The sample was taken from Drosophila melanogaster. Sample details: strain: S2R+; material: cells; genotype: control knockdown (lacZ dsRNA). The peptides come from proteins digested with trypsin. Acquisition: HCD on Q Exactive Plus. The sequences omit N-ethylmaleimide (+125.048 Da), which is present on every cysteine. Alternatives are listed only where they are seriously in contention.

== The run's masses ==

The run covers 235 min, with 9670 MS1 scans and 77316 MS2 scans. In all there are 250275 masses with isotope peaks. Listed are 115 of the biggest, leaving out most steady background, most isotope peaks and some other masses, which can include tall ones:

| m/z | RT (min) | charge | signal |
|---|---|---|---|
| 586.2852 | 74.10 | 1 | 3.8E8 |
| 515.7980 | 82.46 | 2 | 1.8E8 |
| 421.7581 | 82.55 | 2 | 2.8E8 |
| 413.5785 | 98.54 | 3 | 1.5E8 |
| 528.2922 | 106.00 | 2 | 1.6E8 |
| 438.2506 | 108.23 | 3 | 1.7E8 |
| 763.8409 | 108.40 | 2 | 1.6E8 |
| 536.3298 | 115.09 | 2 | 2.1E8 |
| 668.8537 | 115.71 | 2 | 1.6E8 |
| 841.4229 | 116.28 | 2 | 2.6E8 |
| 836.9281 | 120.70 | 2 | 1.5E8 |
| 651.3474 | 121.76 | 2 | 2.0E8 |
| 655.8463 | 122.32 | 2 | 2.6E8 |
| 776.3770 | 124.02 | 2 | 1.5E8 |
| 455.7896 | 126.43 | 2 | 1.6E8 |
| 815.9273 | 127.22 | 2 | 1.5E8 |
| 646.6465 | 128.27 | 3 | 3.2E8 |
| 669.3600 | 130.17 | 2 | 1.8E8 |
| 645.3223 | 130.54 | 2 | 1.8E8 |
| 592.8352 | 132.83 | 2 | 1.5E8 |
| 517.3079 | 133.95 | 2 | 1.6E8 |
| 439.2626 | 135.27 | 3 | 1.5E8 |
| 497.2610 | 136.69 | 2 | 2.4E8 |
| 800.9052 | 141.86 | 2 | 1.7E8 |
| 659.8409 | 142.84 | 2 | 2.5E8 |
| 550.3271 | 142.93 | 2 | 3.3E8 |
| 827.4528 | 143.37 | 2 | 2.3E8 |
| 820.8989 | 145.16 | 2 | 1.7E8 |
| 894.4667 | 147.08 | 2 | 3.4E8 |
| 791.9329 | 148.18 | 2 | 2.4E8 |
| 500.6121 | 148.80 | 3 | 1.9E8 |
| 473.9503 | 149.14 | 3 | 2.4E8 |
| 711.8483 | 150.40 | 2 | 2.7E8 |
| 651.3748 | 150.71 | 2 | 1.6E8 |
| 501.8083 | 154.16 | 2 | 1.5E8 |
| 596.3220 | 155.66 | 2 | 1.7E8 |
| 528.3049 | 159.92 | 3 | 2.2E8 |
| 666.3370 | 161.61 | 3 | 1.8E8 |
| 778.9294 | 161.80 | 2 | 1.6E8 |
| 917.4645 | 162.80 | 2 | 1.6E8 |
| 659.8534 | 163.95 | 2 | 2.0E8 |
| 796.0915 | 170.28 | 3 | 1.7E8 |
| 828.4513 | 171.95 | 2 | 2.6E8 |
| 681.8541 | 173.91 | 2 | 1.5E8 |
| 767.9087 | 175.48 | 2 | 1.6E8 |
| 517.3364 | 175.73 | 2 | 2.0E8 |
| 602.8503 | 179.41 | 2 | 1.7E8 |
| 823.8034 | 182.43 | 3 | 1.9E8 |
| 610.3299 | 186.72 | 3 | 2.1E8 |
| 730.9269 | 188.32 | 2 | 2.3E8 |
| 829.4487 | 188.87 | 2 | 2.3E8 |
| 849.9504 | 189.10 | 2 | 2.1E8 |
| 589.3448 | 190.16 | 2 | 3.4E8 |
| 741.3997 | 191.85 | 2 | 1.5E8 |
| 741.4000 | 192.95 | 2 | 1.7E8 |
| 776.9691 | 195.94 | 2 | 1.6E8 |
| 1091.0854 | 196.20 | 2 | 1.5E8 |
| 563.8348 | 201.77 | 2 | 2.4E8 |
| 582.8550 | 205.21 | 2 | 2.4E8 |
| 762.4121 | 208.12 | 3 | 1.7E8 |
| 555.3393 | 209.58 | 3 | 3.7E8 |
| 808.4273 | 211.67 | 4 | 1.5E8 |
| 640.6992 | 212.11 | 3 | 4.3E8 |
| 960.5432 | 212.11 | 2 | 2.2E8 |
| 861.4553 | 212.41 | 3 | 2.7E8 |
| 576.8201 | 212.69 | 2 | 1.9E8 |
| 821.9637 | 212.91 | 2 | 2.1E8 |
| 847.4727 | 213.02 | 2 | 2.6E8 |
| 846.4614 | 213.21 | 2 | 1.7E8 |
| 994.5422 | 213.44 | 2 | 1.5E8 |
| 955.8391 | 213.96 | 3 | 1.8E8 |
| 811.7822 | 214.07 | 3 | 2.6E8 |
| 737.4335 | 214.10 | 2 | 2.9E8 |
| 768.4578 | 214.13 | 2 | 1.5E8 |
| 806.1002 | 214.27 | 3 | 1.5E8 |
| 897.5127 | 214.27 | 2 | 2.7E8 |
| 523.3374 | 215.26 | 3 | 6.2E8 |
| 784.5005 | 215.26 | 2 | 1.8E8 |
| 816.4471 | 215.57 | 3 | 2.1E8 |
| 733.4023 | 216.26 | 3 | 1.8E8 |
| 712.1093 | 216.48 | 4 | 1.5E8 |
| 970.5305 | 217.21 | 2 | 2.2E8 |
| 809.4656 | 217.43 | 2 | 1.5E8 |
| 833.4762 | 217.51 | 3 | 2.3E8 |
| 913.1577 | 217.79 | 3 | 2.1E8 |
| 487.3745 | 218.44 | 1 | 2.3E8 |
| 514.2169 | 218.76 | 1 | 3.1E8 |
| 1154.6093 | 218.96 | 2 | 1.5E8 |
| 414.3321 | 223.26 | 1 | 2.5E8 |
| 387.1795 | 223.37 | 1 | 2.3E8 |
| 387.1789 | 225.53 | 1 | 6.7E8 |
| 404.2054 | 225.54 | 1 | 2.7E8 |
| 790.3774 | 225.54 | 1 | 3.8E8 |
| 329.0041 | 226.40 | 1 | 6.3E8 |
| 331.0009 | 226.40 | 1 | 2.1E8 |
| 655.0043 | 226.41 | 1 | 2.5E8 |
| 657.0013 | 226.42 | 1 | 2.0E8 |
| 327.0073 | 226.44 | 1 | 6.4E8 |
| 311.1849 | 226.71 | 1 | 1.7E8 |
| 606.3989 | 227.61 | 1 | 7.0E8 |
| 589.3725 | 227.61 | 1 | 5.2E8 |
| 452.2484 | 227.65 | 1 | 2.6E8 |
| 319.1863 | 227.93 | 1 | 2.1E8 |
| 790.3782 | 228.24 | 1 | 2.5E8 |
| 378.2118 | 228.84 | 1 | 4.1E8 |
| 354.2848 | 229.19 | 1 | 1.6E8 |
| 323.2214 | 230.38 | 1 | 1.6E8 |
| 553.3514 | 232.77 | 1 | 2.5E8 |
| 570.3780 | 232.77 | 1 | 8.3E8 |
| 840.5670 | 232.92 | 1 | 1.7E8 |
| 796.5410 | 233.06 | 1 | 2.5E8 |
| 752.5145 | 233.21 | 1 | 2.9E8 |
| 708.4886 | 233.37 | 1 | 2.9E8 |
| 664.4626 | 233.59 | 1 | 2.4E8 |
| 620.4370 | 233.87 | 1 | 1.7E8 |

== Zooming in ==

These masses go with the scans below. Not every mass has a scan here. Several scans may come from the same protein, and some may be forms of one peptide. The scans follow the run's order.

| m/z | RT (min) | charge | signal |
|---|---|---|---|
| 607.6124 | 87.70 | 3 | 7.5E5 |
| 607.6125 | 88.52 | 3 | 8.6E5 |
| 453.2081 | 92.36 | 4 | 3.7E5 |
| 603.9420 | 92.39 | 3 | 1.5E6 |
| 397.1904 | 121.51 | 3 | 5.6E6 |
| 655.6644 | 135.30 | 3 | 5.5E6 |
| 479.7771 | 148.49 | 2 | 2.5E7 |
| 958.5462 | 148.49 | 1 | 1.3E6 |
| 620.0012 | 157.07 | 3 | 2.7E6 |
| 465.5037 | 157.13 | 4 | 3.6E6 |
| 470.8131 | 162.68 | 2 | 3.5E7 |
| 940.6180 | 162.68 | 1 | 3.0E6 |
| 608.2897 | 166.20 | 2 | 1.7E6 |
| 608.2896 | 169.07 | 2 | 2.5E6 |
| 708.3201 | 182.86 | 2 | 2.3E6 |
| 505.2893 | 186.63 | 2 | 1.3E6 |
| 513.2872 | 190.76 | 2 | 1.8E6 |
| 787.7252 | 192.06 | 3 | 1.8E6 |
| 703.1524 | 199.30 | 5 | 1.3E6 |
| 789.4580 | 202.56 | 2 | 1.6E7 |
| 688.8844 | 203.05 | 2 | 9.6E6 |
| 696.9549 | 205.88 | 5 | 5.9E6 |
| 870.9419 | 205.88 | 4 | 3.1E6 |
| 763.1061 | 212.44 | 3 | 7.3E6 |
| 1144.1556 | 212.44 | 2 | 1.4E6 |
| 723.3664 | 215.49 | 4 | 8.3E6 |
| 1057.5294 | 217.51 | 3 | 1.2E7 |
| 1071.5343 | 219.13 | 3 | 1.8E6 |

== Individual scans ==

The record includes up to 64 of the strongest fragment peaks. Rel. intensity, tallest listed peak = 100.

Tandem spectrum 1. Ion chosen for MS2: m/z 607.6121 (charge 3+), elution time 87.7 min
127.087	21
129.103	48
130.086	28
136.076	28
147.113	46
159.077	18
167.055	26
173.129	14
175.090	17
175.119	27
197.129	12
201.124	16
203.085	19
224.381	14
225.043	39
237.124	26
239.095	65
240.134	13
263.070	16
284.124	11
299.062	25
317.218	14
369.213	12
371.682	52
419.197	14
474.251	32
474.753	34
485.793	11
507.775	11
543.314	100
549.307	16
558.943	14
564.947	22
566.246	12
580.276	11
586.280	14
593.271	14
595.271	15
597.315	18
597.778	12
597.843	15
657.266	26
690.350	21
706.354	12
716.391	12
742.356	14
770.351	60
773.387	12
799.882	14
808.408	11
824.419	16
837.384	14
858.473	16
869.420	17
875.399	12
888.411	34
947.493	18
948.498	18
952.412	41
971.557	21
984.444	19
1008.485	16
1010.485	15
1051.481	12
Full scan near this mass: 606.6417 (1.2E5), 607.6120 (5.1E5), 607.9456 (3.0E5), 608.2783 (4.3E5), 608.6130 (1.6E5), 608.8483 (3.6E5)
Proposed sequence: ASVM(+15.99)HDIVDMM(+31.99)PEGIK, probability 85%
Assigned peaks:
* 543.314 = y5
* 770.351 = b7
* 129.103 = y1-18
* 147.113 = y1
* 952.412 = y8
* 130.086 = y1-17
* 657.266 = b6
* 984.444 = b9
* 159.077 = b2
* 869.420 = b8
* 593.271 = b6-64
* 837.384 = y7
* 419.197 = y7^2
* 742.356 = a7
* 586.280 = precursor-64^3
* 317.218 = y3
* 240.134 = b3-18
* 1051.481 = y9
* 875.399 = y15^2
* 706.354 = b7-64
* 284.124 = internal PEG

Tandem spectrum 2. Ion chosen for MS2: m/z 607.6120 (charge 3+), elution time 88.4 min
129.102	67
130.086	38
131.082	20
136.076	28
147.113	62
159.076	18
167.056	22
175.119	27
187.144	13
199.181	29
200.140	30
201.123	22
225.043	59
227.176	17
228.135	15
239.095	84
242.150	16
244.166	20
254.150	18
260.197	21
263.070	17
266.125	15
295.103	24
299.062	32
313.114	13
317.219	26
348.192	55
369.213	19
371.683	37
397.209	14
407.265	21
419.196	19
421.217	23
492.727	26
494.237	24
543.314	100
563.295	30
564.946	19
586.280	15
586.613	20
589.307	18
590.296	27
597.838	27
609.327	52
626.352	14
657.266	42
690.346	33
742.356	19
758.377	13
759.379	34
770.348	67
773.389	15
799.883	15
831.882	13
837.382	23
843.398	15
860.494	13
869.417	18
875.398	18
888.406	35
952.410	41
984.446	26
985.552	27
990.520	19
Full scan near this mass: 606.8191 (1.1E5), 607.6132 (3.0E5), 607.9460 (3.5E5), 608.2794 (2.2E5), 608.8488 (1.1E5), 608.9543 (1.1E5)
Same precursor as scan 1. Shared peaks include scan 1's b9, y1, y3, y5, y7, y7^2, y8 and y15^2.
Proposed sequence: ASVM(+15.99)HDIVDMM(+31.99)PEGIK, probability 60% or ASVM(+15.99)HDIVDM(+31.99)MPEGIK, probability 30%
These differ only in where the modification sits.
Assigned peaks under the best match:
* 543.314 = y5
* 129.102 = y1-18
* 770.348 = b7
* 147.113 = y1
* 657.266 = b6
* 952.410 = y8
* 130.086 = y1-17
* 984.446 = b9
* 317.219 = y3
* 492.727 = b9^2
* 837.382 = y7
* 260.197 = y2
* 586.613 = precursor-64^3 M+1
* 131.082 = a2
* 742.356 = a7
* 419.196 = y7^2
* 869.417 = b8
* 159.076 = b2
* 875.398 = y15^2
* 799.883 = y14-64^2
* 586.280 = precursor-64^3
* 843.398 = y15-64^2
* 397.209 = internal PEGI
* 831.882 = y14^2

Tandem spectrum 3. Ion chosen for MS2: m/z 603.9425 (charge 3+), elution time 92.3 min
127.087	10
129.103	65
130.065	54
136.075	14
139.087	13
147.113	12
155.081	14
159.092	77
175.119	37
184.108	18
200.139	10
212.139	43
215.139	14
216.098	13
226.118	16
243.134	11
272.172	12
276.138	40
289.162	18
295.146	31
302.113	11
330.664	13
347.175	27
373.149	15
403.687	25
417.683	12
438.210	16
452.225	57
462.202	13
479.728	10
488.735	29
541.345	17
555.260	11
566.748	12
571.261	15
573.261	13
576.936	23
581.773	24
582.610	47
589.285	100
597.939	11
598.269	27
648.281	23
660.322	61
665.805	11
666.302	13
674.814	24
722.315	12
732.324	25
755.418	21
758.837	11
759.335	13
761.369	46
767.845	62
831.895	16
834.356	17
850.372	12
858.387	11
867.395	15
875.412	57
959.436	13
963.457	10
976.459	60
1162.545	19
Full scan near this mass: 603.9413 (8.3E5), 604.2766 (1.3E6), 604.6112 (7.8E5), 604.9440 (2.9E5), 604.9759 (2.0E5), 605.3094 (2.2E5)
Proposed sequence: M(+15.99)KADWWTNTAHYNR, probability 99%
Assigned peaks:
* 589.285 = y4
* 159.092 = immonium W
* 767.845 = y12^2
* 660.322 = y5
* 976.459 = y8
* 452.225 = y3
* 875.412 = y7
* 582.610 = precursor-64^3
* 761.369 = y6
* 212.139 = b2-64
* 276.138 = b2
* 175.119 = y1
* 295.146 = y4^2
* 488.735 = y8^2
* 347.175 = b3
* 598.269 = precursor-17^3
* 732.324 = y11^2
* 581.773 = y9^2
* 674.814 = y10^2
* 648.281 = b5
* 1162.545 = y9
* 289.162 = y2
* 834.356 = b6
* 438.210 = y7^2
* 831.895 = y13^2
* 373.149 = internal ADW
* 136.075 = immonium Y
* 216.098 = internal TN
* 759.335 = y12-17^2
* 330.664 = y5^2
* 462.202 = b4
* 959.436 = y8-17
* 573.261 = y9-17^2
* 666.302 = y10-17^2
* 417.683 = b6^2
* 566.748 = b9-18^2
* 665.805 = y10-18^2
* 758.837 = y12-18^2
* 858.387 = y7-17
* 302.113 = internal DW
* 597.939 = precursor-18^3
* 479.728 = y8-18^2
* 200.139 = internal KA

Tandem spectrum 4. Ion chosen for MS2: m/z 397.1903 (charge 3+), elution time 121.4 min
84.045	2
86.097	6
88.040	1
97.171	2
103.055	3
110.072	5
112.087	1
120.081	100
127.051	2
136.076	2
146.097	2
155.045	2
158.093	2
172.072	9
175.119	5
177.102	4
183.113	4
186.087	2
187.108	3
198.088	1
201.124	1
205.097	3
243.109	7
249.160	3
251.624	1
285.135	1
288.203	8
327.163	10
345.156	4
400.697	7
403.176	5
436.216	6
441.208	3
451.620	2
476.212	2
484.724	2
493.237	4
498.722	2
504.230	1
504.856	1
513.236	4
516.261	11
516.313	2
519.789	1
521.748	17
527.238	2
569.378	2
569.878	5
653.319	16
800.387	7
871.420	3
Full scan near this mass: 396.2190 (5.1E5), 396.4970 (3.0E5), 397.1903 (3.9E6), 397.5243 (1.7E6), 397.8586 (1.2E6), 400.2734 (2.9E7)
Proposed sequence: FGNAFHLCR, probability 99%
Assigned peaks:
* 120.081 = immonium F
* 521.748 = y8^2
* 653.319 = y4
* 516.261 = y3
* 327.163 = y4^2
* 172.072 = internal GN
* 243.109 = internal GNA
* 400.697 = y5^2
* 800.387 = y5
* 436.216 = y6^2
* 86.097 = immonium L/I
* 110.072 = immonium H
* 403.176 = y2
* 175.119 = y1
* 513.236 = y8-17^2
* 493.237 = y7^2
* 177.102 = a2
* 205.097 = b2
* 871.420 = y6
* 158.093 = y1-17
* 186.087 = internal NA
* 484.724 = y7-17^2
* 285.135 = internal FH
* 112.087 = immonium R-17

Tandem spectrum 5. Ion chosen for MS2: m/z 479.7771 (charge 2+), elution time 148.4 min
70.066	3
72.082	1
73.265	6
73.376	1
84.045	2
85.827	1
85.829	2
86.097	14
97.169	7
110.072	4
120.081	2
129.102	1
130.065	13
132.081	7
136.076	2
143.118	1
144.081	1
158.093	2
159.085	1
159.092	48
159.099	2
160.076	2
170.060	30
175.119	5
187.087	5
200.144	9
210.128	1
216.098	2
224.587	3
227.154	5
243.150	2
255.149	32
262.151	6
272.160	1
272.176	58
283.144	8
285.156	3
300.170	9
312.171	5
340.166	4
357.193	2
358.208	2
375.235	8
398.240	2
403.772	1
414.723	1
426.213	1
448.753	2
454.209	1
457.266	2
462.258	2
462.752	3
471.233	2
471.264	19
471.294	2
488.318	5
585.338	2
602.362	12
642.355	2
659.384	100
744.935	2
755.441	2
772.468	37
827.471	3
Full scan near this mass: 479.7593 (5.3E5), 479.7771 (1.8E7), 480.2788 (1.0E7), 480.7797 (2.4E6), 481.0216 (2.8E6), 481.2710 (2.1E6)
Proposed sequence: WLGNLLSR, probability 99%
Assigned peaks:
* 659.384 = y6
* 272.176 = a2
* 159.092 = immonium W
* 772.468 = y7
* 471.264 = precursor-17^2
* 86.097 = immonium L/I
* 602.362 = y5
* 300.170 = b2
* 375.235 = y3
* 262.151 = y2
* 175.119 = y1
* 488.318 = y4
* 285.156 = internal LGN
* 642.355 = y6-17
* 471.233 = b4
* 755.441 = y7-17
* 471.294 = y4-17
* 585.338 = y5-17
* 398.240 = internal LGNL
* 158.093 = y1-17
* 357.193 = b3
* 358.208 = y3-17
* 454.209 = b4-17

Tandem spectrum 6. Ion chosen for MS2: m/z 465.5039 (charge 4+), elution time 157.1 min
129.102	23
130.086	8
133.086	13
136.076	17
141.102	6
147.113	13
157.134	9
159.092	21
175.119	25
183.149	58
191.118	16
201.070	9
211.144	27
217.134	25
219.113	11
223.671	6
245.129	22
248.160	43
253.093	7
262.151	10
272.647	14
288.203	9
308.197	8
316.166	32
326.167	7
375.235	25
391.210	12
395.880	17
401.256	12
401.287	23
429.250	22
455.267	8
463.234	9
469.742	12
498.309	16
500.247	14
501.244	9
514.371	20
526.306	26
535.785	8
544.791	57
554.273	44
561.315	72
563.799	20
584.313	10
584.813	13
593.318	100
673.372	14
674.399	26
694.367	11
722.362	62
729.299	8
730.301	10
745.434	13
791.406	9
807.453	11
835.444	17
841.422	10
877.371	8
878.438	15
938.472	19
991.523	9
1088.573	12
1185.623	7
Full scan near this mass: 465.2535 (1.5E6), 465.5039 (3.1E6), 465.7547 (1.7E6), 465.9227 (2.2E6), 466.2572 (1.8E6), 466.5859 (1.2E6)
Proposed sequence: FAPIPFPPLSYKHDTK selected as M+1, probability 99%
Assigned peaks:
* 593.318 = y10^2
* 544.791 = y9^2
* 248.160 = y2
* 316.166 = b3
* 526.306 = b5
* 129.102 = y1-18
* 429.250 = b4
* 136.076 = immonium Y
* 395.880 = y10^3
* 498.309 = a5
* 191.118 = a2
* 878.438 = y7
* 673.372 = b6
* 500.247 = y4
* 147.113 = y1
* 584.813 = y10-18^2 M+1
* 401.256 = a4
* 1088.573 = y9
* 219.113 = b2
* 584.313 = y10-18^2
* 991.523 = y8
* 791.406 = y6
* 535.785 = y9-18^2
* 455.267 = internal PIPF
* 308.197 = internal PIP
* 130.086 = y1-17
* 1185.623 = y10

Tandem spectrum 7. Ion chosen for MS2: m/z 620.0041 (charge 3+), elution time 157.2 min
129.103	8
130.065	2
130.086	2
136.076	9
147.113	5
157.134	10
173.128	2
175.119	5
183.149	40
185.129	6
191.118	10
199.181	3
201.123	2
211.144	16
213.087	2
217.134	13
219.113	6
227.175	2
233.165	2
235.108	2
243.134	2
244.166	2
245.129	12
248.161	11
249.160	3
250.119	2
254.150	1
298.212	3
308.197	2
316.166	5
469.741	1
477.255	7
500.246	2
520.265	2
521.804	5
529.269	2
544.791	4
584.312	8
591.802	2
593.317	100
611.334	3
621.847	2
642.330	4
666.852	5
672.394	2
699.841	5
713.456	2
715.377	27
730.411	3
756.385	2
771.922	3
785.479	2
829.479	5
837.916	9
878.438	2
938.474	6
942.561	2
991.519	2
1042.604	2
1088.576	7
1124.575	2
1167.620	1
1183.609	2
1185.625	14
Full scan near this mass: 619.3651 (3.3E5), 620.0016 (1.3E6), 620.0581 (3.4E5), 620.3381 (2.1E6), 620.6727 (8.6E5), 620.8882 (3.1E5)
Proposed sequence: FAPIPFPPLSYKHDTK, probability 99%
Assigned peaks:
* 593.317 = y10^2
* 183.149 = internal PI-28
* 715.377 = y12^2
* 211.144 = internal PI
* 1185.625 = y10
* 217.134 = internal PF-28
* 245.129 = internal PF
* 248.161 = y2
* 191.118 = a2
* 136.076 = immonium Y
* 129.103 = y1-18
* 584.312 = y10-18^2
* 1088.576 = y9
* 219.113 = b2
* 147.113 = y1
* 316.166 = b3
* 666.852 = y11^2
* 544.791 = y9^2
* 771.922 = y13^2
* 173.128 = internal LS-28
* 500.246 = y4
* 130.086 = y1-17
* 878.438 = y7
* 308.197 = internal PIP
* 991.519 = y8
* 201.123 = internal LS
* 1167.620 = y10-18
Likely interfering peptide: AILIVVDNAALK [z=2] - b2 185.129, b3 298.212, y7 730.411, y8 829.479, y9 942.561

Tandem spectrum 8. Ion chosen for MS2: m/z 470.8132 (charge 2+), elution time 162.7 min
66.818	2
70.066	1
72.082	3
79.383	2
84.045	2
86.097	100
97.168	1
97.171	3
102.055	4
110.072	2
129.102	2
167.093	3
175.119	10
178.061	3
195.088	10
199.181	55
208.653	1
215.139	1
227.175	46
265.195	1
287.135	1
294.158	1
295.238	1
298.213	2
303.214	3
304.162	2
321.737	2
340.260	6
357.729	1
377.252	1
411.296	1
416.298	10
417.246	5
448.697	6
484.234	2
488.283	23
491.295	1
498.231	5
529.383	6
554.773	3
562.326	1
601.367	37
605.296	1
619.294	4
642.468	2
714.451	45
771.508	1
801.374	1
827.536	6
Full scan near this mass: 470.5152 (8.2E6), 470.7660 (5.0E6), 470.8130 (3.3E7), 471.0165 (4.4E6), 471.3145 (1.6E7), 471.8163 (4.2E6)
Proposed sequence: LLILALER, probability 95%
Assigned peaks:
* 86.097 = immonium L/I
* 199.181 = a2
* 227.175 = b2
* 714.451 = y6
* 601.367 = y5
* 488.283 = y4
* 175.119 = y1
* 827.536 = y7
* 340.260 = b3
* 417.246 = y3
* 102.055 = immonium E
* 298.213 = internal ILA
* 84.045 = immonium E-18
* 304.162 = y2
* 357.729 = y6^2
* 287.135 = y2-17
* 411.296 = internal LILA

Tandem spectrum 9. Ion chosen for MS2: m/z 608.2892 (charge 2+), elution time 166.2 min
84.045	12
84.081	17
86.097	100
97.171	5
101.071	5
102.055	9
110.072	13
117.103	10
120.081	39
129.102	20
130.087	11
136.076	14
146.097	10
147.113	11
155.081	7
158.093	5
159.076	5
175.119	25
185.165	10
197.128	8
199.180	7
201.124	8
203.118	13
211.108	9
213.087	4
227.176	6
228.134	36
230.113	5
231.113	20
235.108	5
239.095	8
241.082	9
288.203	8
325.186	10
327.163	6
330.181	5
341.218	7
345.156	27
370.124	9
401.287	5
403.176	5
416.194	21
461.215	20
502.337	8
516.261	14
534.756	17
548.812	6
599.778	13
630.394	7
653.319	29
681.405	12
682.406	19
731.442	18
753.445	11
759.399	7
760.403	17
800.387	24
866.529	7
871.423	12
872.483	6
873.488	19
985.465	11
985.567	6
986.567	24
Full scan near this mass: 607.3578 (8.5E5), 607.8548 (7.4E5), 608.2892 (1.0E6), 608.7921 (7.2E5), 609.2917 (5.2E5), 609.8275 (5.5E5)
Compared with scan 4, this peptide measures about 26.01 Da heavier. Shared peaks include scan 4's y1, y2, y3, y4, y4^2, y5 and y6. Shifted by that mass: scan 4's b2 to 231.113.
Proposed sequence: (+26.02)-FGNAFHLCR, probability 75%
Assigned peaks:
* 86.097 = immonium L/I
* 120.081 = immonium F
* 653.319 = y4
* 345.156 = b3
* 175.119 = y1
* 800.387 = y5
* 416.194 = b4
* 231.113 = b2
* 516.261 = y3
* 203.118 = a2
* 110.072 = immonium H
* 599.778 = precursor-17^2
* 871.423 = y6
* 985.465 = y7
* 146.097 = a1
* 327.163 = y4^2
* 403.176 = y2
* 158.093 = y1-17

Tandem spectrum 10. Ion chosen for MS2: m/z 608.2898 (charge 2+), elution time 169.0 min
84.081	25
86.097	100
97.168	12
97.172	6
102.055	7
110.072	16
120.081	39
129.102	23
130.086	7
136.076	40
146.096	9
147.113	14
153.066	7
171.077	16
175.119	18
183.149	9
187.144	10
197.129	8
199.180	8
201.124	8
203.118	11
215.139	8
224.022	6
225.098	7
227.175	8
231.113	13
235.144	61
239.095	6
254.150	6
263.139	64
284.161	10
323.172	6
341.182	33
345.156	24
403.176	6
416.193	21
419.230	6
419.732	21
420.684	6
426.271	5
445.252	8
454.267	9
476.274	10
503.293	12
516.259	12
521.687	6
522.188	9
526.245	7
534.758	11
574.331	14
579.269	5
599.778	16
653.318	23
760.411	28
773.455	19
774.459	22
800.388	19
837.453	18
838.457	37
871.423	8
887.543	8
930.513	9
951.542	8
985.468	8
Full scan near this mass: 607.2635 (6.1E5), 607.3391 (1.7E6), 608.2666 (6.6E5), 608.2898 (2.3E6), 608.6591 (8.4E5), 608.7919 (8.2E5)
Compared with scan 4, this peptide measures about 26.02 Da heavier. Recurring here: that scan's y1, y2, y3, y4, y5 and y6. Moved by the same mass: that scan's b2 to 231.113.
Proposed sequence: (+26.02)-FGNAFHLCR, probability 70%
Assigned peaks:
* 86.097 = immonium L/I
* 120.081 = immonium F
* 345.156 = b3
* 653.318 = y4
* 416.193 = b4
* 800.388 = y5
* 175.119 = y1
* 599.778 = precursor-17^2
* 110.072 = immonium H
* 231.113 = b2
* 516.259 = y3
* 203.118 = a2
* 146.096 = a1
* 871.423 = y6
* 985.468 = y7
* 403.176 = y2

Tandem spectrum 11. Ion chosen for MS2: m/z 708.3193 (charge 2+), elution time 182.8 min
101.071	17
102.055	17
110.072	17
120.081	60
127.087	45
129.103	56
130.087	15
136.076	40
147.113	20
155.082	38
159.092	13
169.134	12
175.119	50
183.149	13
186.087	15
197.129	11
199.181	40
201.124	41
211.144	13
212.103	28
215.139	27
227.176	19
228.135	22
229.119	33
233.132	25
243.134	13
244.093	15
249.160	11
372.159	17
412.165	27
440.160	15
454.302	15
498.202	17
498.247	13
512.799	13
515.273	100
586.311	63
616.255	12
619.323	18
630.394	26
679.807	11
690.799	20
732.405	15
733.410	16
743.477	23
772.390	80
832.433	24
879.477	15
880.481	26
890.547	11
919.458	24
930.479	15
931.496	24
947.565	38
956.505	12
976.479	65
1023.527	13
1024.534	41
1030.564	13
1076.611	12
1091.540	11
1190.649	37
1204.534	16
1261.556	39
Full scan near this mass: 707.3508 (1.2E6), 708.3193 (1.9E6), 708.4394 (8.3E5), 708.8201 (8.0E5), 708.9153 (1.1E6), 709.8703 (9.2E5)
Proposed sequence: GPGCGFWAPGWR, probability 99%
Assigned peaks:
* 515.273 = y4
* 772.390 = y6
* 976.479 = y8
* 586.311 = y5
* 120.081 = immonium F
* 175.119 = y1
* 127.087 = a2
* 1261.556 = y10
* 155.082 = b2
* 212.103 = b3
* 412.165 = a4
* 919.458 = y7
* 1204.534 = y9
* 440.160 = b4
* 498.247 = y4-17
* 159.092 = immonium W
* 679.807 = y11^2
Likely interfering peptide: ELM(+15.99)GSFLLEMAR [z=2] - b2 243.134, y5 619.323, y6 732.405, y7 879.477, y9 1023.527

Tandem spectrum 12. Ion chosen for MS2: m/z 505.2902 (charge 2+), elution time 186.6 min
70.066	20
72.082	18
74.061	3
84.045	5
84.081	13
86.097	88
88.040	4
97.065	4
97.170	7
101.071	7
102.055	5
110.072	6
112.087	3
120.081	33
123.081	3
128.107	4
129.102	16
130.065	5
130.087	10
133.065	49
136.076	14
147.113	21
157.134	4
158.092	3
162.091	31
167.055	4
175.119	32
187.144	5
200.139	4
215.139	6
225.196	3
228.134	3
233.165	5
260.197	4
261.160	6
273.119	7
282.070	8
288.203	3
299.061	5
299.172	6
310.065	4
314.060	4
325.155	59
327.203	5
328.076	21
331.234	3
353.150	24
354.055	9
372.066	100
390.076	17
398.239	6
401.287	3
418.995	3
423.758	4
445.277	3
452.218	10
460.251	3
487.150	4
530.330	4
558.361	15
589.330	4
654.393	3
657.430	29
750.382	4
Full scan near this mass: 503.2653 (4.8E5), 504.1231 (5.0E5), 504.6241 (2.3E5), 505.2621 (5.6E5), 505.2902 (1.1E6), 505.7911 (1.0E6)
Proposed sequence: (+26.02)-YYVLNALK, probability 80%
Assigned peaks:
* 86.097 = immonium L/I
* 325.155 = a2
* 162.091 = a1
* 657.430 = y6
* 353.150 = b2
* 147.113 = y1
* 72.082 = immonium V
* 129.102 = y1-18
* 558.361 = y5
* 136.076 = immonium Y
* 84.081 = immonium K-17
* 130.087 = y1-17
* 452.218 = b3
* 398.239 = internal VLNA
* 299.172 = internal LNA
* 327.203 = internal VLN
* 750.382 = b6
* 200.139 = internal LN-28
* 260.197 = y2
* 228.134 = internal LN
* 331.234 = y3
* 445.277 = y4

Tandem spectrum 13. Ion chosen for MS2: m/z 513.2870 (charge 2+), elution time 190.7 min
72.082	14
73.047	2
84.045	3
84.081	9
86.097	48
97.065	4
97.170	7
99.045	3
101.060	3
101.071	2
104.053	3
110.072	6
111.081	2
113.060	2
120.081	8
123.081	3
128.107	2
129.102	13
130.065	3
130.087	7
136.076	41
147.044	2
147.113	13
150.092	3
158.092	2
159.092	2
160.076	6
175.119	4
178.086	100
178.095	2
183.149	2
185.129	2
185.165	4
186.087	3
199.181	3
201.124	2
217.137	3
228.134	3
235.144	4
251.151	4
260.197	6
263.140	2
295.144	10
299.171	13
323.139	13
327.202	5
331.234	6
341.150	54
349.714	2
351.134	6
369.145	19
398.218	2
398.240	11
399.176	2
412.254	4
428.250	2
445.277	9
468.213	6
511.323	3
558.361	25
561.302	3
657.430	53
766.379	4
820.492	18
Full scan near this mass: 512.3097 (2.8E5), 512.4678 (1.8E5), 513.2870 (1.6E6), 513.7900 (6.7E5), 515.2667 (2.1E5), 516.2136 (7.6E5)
Proposed sequence: (+42.01)-YYVLNALK, probability 85%
Assigned peaks:
* 178.086 = a1
* 341.150 = a2
* 657.430 = y6
* 86.097 = immonium L/I
* 136.076 = immonium Y
* 558.361 = y5
* 369.145 = b2
* 820.492 = y7
* 72.082 = immonium V
* 147.113 = y1
* 299.171 = internal LNA
* 129.102 = y1-18
* 398.240 = internal VLNA
* 445.277 = y4
* 84.081 = immonium K-17
* 130.087 = y1-17
* 260.197 = y2
* 331.234 = y3
* 351.134 = b2-18
* 468.213 = b3
* 327.202 = internal VLN
* 235.144 = internal YV-28
* 766.379 = b6
* 412.254 = internal LNAL
* 228.134 = internal LN
* 186.087 = internal NA
* 263.140 = internal YV
* 428.250 = y4-17
* 158.092 = internal NA-28
* 185.129 = internal AL

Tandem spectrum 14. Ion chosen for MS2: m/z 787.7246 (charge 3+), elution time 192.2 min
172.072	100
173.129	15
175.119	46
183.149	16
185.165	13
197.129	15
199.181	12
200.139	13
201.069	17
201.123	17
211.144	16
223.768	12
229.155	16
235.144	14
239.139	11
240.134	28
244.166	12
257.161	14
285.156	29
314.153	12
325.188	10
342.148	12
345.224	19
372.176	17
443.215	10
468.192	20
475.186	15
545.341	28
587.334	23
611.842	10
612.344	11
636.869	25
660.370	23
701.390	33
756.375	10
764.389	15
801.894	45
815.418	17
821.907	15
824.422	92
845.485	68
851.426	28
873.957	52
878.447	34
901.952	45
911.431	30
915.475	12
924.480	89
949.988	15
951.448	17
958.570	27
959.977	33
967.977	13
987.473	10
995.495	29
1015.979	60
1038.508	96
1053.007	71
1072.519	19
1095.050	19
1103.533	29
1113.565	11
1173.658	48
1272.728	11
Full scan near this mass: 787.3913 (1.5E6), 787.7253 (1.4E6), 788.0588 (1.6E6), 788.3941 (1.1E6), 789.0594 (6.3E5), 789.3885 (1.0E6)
Proposed sequence: (+42.01)-ITDAYLDQYLWYEADKRR, probability 85%
Assigned peaks:
* 1053.007 = y16^2
* 1015.979 = b16^2
* 175.119 = y1
* 878.447 = y13^2
* 959.977 = y14^2
* 995.495 = y15^2
* 1103.533 = y17^2
* 372.176 = b3
* 229.155 = a2
* 821.907 = y12^2
* 764.389 = y11^2
* 239.139 = b2-18
* 443.215 = b4

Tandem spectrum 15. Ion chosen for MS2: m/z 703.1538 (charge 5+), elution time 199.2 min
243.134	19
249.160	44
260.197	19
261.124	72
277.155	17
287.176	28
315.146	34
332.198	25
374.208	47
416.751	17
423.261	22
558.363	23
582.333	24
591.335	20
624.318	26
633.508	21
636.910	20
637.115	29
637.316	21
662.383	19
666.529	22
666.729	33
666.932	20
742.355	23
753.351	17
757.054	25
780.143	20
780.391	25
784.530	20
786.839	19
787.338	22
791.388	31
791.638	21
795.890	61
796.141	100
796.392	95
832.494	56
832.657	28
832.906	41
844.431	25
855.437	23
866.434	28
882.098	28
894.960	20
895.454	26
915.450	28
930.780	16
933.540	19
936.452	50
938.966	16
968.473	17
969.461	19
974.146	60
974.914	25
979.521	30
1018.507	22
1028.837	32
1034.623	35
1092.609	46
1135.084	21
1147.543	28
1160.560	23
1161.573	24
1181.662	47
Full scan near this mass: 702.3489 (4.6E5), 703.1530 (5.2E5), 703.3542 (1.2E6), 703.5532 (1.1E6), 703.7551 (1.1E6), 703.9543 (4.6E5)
Proposed sequence: IAFPYLYNNM(+15.99)PHFVHLSW(+31.99)YHTPNVVYIK, probability 35%
Assigned peaks:
* 974.146 = y23^3
* 832.494 = y7
* 936.452 = y22^3
* 637.115 = y25^5 M+1
* 882.098 = y21^3
* 895.454 = y14^2 M+1
* 757.054 = y18^3
* 332.198 = b3
* 423.261 = y3
* 1135.084 = y18^2
* 637.316 = y25^5 M+2
* 894.960 = y14^2
* 636.910 = y25^5
* 933.540 = y8
* 260.197 = y2
* 416.751 = y7^2

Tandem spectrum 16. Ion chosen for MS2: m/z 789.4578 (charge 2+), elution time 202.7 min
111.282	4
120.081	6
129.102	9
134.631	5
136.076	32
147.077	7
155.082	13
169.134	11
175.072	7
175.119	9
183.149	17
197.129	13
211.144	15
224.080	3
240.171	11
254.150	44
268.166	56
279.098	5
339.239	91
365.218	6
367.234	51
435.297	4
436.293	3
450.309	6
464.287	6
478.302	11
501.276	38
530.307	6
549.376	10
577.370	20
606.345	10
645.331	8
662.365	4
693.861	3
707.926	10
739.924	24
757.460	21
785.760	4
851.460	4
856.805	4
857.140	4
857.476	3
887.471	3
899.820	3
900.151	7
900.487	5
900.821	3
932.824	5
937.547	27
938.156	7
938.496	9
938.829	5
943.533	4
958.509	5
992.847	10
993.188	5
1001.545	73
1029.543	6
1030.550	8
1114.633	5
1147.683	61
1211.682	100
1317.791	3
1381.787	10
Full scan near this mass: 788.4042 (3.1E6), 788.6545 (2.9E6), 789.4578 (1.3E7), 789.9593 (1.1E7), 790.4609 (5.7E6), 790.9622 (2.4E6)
Proposed sequence: VPGLPIPIENM(+15.99)ILR, probability 99%
Assigned peaks:
* 1211.682 = y10
* 339.239 = a4
* 1001.545 = y8
* 1147.683 = y10-64
* 268.166 = internal PGL
* 367.234 = b4
* 254.150 = b3
* 501.276 = y8^2
* 937.547 = y8-64
* 739.924 = y13^2
* 757.460 = precursor-64^2
* 577.370 = b6
* 183.149 = internal LP-28
* 211.144 = internal LP
* 197.129 = b2
* 155.082 = internal PG
* 169.134 = a2
* 478.302 = internal PGLPI
* 549.376 = a6
* 1381.787 = y12
* 606.345 = y10^2
* 707.926 = y13-64^2
* 175.119 = y1
* 365.218 = internal PGLP
* 464.287 = b5
* 1114.633 = y9
* 662.365 = y5
* 436.293 = a5
* 1317.791 = y12-64
* 887.471 = y7-17

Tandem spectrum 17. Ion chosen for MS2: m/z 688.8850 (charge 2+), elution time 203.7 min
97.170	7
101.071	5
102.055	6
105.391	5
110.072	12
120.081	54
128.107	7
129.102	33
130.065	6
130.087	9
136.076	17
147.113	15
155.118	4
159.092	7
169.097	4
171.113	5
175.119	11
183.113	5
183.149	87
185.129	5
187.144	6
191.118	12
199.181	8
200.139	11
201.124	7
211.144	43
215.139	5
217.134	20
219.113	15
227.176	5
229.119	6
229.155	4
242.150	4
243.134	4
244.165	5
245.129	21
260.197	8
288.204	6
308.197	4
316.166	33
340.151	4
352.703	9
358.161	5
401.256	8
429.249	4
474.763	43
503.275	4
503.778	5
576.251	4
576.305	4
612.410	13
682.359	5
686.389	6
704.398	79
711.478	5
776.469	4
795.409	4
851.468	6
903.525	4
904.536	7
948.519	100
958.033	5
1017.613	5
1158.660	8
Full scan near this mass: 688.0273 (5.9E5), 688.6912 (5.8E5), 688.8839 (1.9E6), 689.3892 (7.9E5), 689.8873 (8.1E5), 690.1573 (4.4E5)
Relative to scan 7, the neutral mass is about 481.24 Da lighter. Shared peaks include scan 7's b2, b3 and y1. Moved by the same mass, divided by the ion's charge: that scan's y10 to 704.398 (y6 here), y10^2 to 352.703 (y6^2 here), y12^2 to 474.763 (y8^2 here).
Proposed sequence: FAPIPFPPLSYK, probability 99%
Assigned peaks:
* 948.519 = y8
* 183.149 = internal PI-28
* 704.398 = y6
* 120.081 = immonium F
* 211.144 = internal PI
* 474.763 = y8^2
* 129.102 = y1-18
* 316.166 = b3
* 245.129 = internal PF
* 217.134 = internal PF-28
* 136.076 = immonium Y
* 219.113 = b2
* 147.113 = y1
* 191.118 = a2
* 130.087 = y1-17
* 352.703 = y6^2
* 1158.660 = y10
* 401.256 = a4
* 201.124 = internal LS
* 851.468 = y7
* 686.389 = y6-18
* 183.113 = internal LS-18
* 308.197 = internal PIP
* 429.249 = b4
* 169.097 = internal AP

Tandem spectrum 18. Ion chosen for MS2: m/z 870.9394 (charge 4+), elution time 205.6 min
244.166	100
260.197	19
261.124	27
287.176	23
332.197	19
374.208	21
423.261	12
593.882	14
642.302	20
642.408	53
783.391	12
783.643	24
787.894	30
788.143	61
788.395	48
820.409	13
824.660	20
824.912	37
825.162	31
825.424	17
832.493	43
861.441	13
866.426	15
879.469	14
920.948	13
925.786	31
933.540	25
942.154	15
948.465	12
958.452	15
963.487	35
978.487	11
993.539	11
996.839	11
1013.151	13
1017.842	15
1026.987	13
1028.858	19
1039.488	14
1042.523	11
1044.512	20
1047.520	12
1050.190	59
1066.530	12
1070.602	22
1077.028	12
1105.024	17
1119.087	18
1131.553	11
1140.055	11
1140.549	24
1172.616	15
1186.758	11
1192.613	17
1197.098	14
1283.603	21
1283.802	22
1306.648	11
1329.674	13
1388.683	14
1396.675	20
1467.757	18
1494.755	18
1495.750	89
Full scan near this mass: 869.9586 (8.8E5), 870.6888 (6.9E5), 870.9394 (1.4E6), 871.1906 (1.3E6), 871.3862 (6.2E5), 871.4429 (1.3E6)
Proposed sequence: IAFPYLYNNM(+15.99)PHFVHLSWYHTPNVVYIK selected as M+1, probability 80%
Assigned peaks:
* 788.143 = y25^4 M+1
* 1050.190 = y25^3
* 788.395 = y25^4 M+2
* 832.493 = y7
* 824.912 = y26^4 M+1
* 963.487 = y23^3
* 925.786 = y22^3
* 825.162 = y26^4 M+2
* 787.894 = y25^4
* 933.540 = y8
* 1070.602 = y9
* 374.208 = internal PYL
* 824.660 = y26^4
* 260.197 = y2
* 332.197 = b3
* 1119.087 = y18^2
* 1192.613 = y19^2
* 866.426 = precursor-17^4
* 1017.842 = y24^3
* 423.261 = y3
* 978.487 = b16-18^2
* 1306.648 = y21^2

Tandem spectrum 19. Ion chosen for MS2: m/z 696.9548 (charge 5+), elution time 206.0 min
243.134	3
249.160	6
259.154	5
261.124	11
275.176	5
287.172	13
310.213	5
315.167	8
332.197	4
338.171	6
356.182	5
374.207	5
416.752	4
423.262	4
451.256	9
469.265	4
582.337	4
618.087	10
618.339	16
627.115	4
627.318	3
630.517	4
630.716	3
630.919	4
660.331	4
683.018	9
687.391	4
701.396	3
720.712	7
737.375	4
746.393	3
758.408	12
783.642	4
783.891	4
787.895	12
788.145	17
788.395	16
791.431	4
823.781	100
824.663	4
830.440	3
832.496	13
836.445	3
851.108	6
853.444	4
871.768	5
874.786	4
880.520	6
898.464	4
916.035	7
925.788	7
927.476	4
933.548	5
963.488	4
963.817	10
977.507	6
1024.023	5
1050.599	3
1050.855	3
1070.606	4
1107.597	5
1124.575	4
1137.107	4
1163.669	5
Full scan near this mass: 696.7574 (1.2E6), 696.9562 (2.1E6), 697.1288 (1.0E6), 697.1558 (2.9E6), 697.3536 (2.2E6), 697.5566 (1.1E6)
Proposed sequence: IAFPYLYNNM(+15.99)PHFVHLSWYHTPNVVYIK selected as M+1, probability 70% or IAFPYLYNNMPHFVHLSW(+15.99)YHTPNVVYIK selected as M+1, probability 15%
These differ only in where the modification sits.
Assigned peaks under the best match:
* 832.496 = y7
* 963.817 = y23^3 M+1
* 925.788 = y22^3
* 933.548 = y8
* 630.517 = y25^5
* 963.488 = y23^3
* 687.391 = b6-18
* 423.262 = y3
* 630.919 = y25^5 M+2
* 416.752 = y7^2
* 1070.606 = y9
* 332.197 = b3
* 630.716 = y25^5 M+1
* 746.393 = y18^3

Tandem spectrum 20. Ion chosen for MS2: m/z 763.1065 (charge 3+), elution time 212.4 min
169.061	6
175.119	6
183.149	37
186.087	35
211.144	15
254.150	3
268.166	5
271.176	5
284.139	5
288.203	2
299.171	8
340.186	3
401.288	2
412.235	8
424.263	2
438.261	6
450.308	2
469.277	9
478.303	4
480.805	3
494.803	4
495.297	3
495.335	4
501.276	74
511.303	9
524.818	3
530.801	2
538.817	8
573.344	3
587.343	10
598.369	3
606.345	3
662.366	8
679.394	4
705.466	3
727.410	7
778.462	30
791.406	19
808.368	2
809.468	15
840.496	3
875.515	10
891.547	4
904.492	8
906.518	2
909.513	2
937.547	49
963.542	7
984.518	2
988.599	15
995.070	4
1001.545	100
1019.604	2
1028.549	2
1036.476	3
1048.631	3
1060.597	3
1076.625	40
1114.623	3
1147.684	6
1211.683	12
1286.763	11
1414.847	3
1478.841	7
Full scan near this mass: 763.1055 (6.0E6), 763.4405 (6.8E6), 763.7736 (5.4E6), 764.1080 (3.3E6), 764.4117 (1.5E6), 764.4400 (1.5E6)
Relative to scan 16, the neutral mass is about 709.40 Da heavier. The peaks in common include that scan's y1, y5, y8, y8^2, y9, y10 and y10^2. Shifted by that mass: scan 16's b2 to 906.518 (b8 here), b3 to 963.542 (b9 here), b4 to 1076.625 (b10 here), b6 to 1286.763 (b12 here).
Proposed sequence: ANIPWKVPGLPIPIENM(+15.99)ILR, probability 99%
Assigned peaks:
* 1001.545 = y8
* 501.276 = y8^2
* 937.547 = y16-18^2
* 1076.625 = b10
* 183.149 = internal IP-28
* 186.087 = b2
* 791.406 = y6
* 809.468 = b7
* 211.144 = internal IP
* 1211.683 = y10
* 1286.763 = b12
* 587.343 = b11^2
* 511.303 = internal PWKV
* 469.277 = y8-64^2
* 299.171 = b3
* 412.235 = internal PWK
* 538.817 = b10^2
* 904.492 = y7
* 662.366 = y5
* 963.542 = b9
* 727.410 = y6-64
* 1478.841 = y13
* 175.119 = y1
* 169.061 = b2-17
* 1147.684 = y10-64
* 284.139 = internal PW
* 268.166 = internal PGL
* 271.176 = a3
* 478.303 = internal PGLPI
* 995.070 = y17^2
* 340.186 = internal PIE
* 1114.623 = y9
* 606.345 = y10^2
* 254.150 = internal VPG
* 840.496 = y7-64
* 1414.847 = y13-64
* 598.369 = y5-64
* 1048.631 = a10
* 906.518 = b8
* 288.203 = y2
* 984.518 = y8-17
* 401.288 = y3

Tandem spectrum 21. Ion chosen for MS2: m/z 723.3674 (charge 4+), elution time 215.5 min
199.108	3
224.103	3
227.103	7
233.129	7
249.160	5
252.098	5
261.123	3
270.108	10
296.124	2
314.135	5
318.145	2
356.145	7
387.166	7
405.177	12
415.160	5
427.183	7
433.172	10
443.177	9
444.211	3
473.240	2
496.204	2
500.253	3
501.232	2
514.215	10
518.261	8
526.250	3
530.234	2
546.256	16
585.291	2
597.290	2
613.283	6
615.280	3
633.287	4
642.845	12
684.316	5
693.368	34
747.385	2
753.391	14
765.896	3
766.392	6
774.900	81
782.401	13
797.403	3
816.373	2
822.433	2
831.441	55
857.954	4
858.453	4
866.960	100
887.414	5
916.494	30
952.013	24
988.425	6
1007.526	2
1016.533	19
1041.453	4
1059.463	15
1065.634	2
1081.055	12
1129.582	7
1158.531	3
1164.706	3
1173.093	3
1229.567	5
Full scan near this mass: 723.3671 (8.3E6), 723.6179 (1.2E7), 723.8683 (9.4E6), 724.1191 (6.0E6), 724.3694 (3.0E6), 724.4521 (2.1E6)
Proposed sequence: DGPYISPEEAVAIYTTTVHWLESRR, probability 99%
Assigned peaks:
* 866.960 = y14^2
* 774.900 = y12^2
* 831.441 = y13^2
* 693.368 = y11^2
* 916.494 = y15^2
* 952.013 = y16^2
* 1016.533 = y17^2
* 546.256 = b5
* 1059.463 = b10
* 753.391 = y19^3
* 782.401 = y20^3
* 1081.055 = y18^2
* 642.845 = y10^2
* 405.177 = a4
* 433.172 = b4
* 270.108 = b3
* 443.177 = internal SPEE
* 518.261 = a5
* 233.129 = internal PY-28
* 427.183 = internal PEEA
* 356.145 = internal PEE
* 227.103 = internal PE
* 1129.582 = y19^2
* 988.425 = b9
* 766.392 = y12-17^2
* 415.160 = b4-18
* 252.098 = b3-18
* 1229.567 = b12
* 314.135 = internal SPE
* 858.453 = y14-17^2
* 1041.453 = b10-18
* 633.287 = b6
* 857.954 = y14-18^2
* 1173.093 = y20^2
* 526.250 = internal PEEAV
* 1158.531 = b11
* 765.896 = y12-18^2
* 261.123 = internal PY
* 615.280 = b6-18
* 199.108 = internal PE-28
* 822.433 = y13-18^2
* 597.290 = internal PEEAVA
* 296.124 = internal SPE-18
* 1007.526 = y17-18^2
* 318.145 = internal GPY

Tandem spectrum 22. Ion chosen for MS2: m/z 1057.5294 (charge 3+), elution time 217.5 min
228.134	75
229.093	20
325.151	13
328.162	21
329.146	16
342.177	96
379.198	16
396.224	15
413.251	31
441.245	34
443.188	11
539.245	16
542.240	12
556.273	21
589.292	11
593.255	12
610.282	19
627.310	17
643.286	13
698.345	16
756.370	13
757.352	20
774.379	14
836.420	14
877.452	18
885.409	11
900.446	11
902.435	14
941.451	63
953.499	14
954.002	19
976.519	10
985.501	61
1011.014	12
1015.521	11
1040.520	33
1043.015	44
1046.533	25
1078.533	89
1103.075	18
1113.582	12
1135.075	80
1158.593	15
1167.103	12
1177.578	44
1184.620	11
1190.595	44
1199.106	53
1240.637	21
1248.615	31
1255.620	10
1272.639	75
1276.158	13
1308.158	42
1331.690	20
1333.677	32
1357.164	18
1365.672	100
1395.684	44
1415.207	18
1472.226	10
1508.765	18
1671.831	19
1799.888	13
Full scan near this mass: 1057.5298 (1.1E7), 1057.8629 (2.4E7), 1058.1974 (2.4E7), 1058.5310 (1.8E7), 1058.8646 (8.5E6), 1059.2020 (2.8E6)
Proposed sequence: LNNVDAFQLADGLQYIFAHVGQLTGM(+15.99)YR, probability 99%
Assigned peaks:
* 1365.672 = y24^2
* 342.177 = b3
* 1078.533 = y19^2
* 1135.075 = y20^2
* 228.134 = b2
* 1272.639 = y22^2
* 941.451 = y8
* 985.501 = y17^2
* 1199.106 = y21^2
* 1395.684 = y12
* 1190.595 = y21-17^2
* 1043.015 = y18^2
* 1177.578 = y10
* 1308.158 = y23^2
* 441.245 = b4
* 1040.520 = y9
* 1333.677 = y24-64^2
* 413.251 = a4
* 1248.615 = y11
* 1046.533 = y19-64^2
* 556.273 = b5
* 1240.637 = y22-64^2
* 328.162 = internal NNV
* 1331.690 = y12-64
* 229.093 = internal NN
* 757.352 = b7-17
* 610.282 = b6-17
* 954.002 = y17-64^2 M+1
* 1671.831 = y14
* 1103.075 = y20-64^2
* 1508.765 = y13
* 1357.164 = y24-17^2
* 877.452 = y8-64
* 1415.207 = y25^2
* 627.310 = b6
* 329.146 = internal NVD
* 698.345 = y12^2
* 539.245 = b5-17
* 774.379 = b7
* 902.435 = b8
* 836.420 = y14^2
* 953.499 = y17-64^2
* 643.286 = y5
* 756.370 = y6
* 1799.888 = y15
* 325.151 = b3-17
* 1276.158 = y23-64^2
* 1113.582 = y10-64
* 542.240 = y4
* 1167.103 = y21-64^2
* 1011.014 = y18-64^2
* 900.446 = y15^2
* 1015.521 = b9
* 885.409 = b8-17
* 589.292 = y10^2
* 443.188 = internal NNVD
* 1184.620 = y11-64
* 1472.226 = y26^2
* 976.519 = y9-64

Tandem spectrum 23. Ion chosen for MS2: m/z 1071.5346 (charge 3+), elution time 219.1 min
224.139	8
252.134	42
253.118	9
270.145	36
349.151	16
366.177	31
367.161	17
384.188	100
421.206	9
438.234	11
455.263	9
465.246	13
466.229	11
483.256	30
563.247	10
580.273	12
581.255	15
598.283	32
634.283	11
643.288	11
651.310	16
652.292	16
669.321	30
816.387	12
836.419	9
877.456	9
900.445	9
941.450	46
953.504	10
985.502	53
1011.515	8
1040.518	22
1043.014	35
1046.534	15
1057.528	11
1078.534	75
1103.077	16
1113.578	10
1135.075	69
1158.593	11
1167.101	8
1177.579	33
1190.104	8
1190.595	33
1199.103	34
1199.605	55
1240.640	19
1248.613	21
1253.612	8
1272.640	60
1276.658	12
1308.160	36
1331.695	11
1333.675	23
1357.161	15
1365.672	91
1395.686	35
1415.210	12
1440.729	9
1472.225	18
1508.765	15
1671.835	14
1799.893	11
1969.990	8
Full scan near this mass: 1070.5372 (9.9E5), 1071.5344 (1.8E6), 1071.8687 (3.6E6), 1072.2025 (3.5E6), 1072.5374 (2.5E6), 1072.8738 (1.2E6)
Proposed sequence: no confident match

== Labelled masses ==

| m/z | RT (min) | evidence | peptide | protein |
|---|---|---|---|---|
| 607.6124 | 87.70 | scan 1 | ASVM(+15.99)HDIVDMM(+31.99)PEGIK | Prp8 |
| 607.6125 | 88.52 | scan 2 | ASVM(+15.99)HDIVDMM(+31.99)PEGIK (site uncertain) | Prp8 |
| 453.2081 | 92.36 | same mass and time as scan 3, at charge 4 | M(+15.99)KADWWTNTAHYNR | Prp8 |
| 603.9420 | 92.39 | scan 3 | M(+15.99)KADWWTNTAHYNR | Prp8 |
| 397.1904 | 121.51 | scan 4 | FGNAFHLCR | Prp8 |
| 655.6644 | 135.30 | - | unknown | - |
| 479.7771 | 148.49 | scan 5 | WLGNLLSR | Prp8 |
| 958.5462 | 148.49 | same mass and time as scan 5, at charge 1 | WLGNLLSR | Prp8 |
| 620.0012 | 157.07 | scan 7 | FAPIPFPPLSYKHDTK | Prp8 |
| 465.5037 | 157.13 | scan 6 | FAPIPFPPLSYKHDTK selected as M+1 | Prp8 |
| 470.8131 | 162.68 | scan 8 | LLILALER | Prp8 |
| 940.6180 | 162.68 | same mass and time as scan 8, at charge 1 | LLILALER | Prp8 |
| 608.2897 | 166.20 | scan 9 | (+26.02)-FGNAFHLCR (uncertain) | Prp8, if the peptide is right |
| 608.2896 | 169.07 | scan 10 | (+26.02)-FGNAFHLCR (uncertain) | Prp8, if the peptide is right |
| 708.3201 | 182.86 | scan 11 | GPGCGFWAPGWR | Prp8 |
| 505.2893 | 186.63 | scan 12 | (+26.02)-YYVLNALK (uncertain) | Prp8, if the peptide is right |
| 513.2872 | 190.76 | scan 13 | (+42.01)-YYVLNALK | Prp8 |
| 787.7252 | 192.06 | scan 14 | (+42.01)-ITDAYLDQYLWYEADKRR | Prp8 |
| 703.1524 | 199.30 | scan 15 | IAFPYLYNNM(+15.99)PHFVHLSW(+31.99)YHTPNVVYIK (only a guess) | Prp8, if the peptide is right |
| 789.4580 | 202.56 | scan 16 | VPGLPIPIENM(+15.99)ILR | Prp8 |
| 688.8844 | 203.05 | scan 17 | FAPIPFPPLSYK | Prp8 |
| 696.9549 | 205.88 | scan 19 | IAFPYLYNNM(+15.99)PHFVHLSWYHTPNVVYIK selected as M+1 (site uncertain) | Prp8 |
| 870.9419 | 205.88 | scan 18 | IAFPYLYNNM(+15.99)PHFVHLSWYHTPNVVYIK selected as M+1 (uncertain) | Prp8, if the peptide is right |
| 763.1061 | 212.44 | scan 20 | ANIPWKVPGLPIPIENM(+15.99)ILR | Prp8 |
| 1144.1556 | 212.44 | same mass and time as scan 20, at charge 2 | ANIPWKVPGLPIPIENM(+15.99)ILR | Prp8 |
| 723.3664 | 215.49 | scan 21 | DGPYISPEEAVAIYTTTVHWLESRR | Prp8 |
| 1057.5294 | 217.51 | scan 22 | LNNVDAFQLADGLQYIFAHVGQLTGM(+15.99)YR | Prp8 |
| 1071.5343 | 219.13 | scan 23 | unknown | - |

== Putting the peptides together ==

- Scans 1, 2, 3, 4, 5, 6, 7, 8, 11, 13, 14, 16, 17, 19, 20, 21 and 22: 15 peptides of Pre-mRNA-processing-splicing factor 8 (Prp8, A1Z8U0). These scans cover residues 373-400, 513-520, 600-608, 626-653, 684-695, 711-718, 747-762, 782-801, 805-818, 857-905 and 977-994 of its 2396 residues. Scans 9, 10, 12, 15 and 18 may belong here too.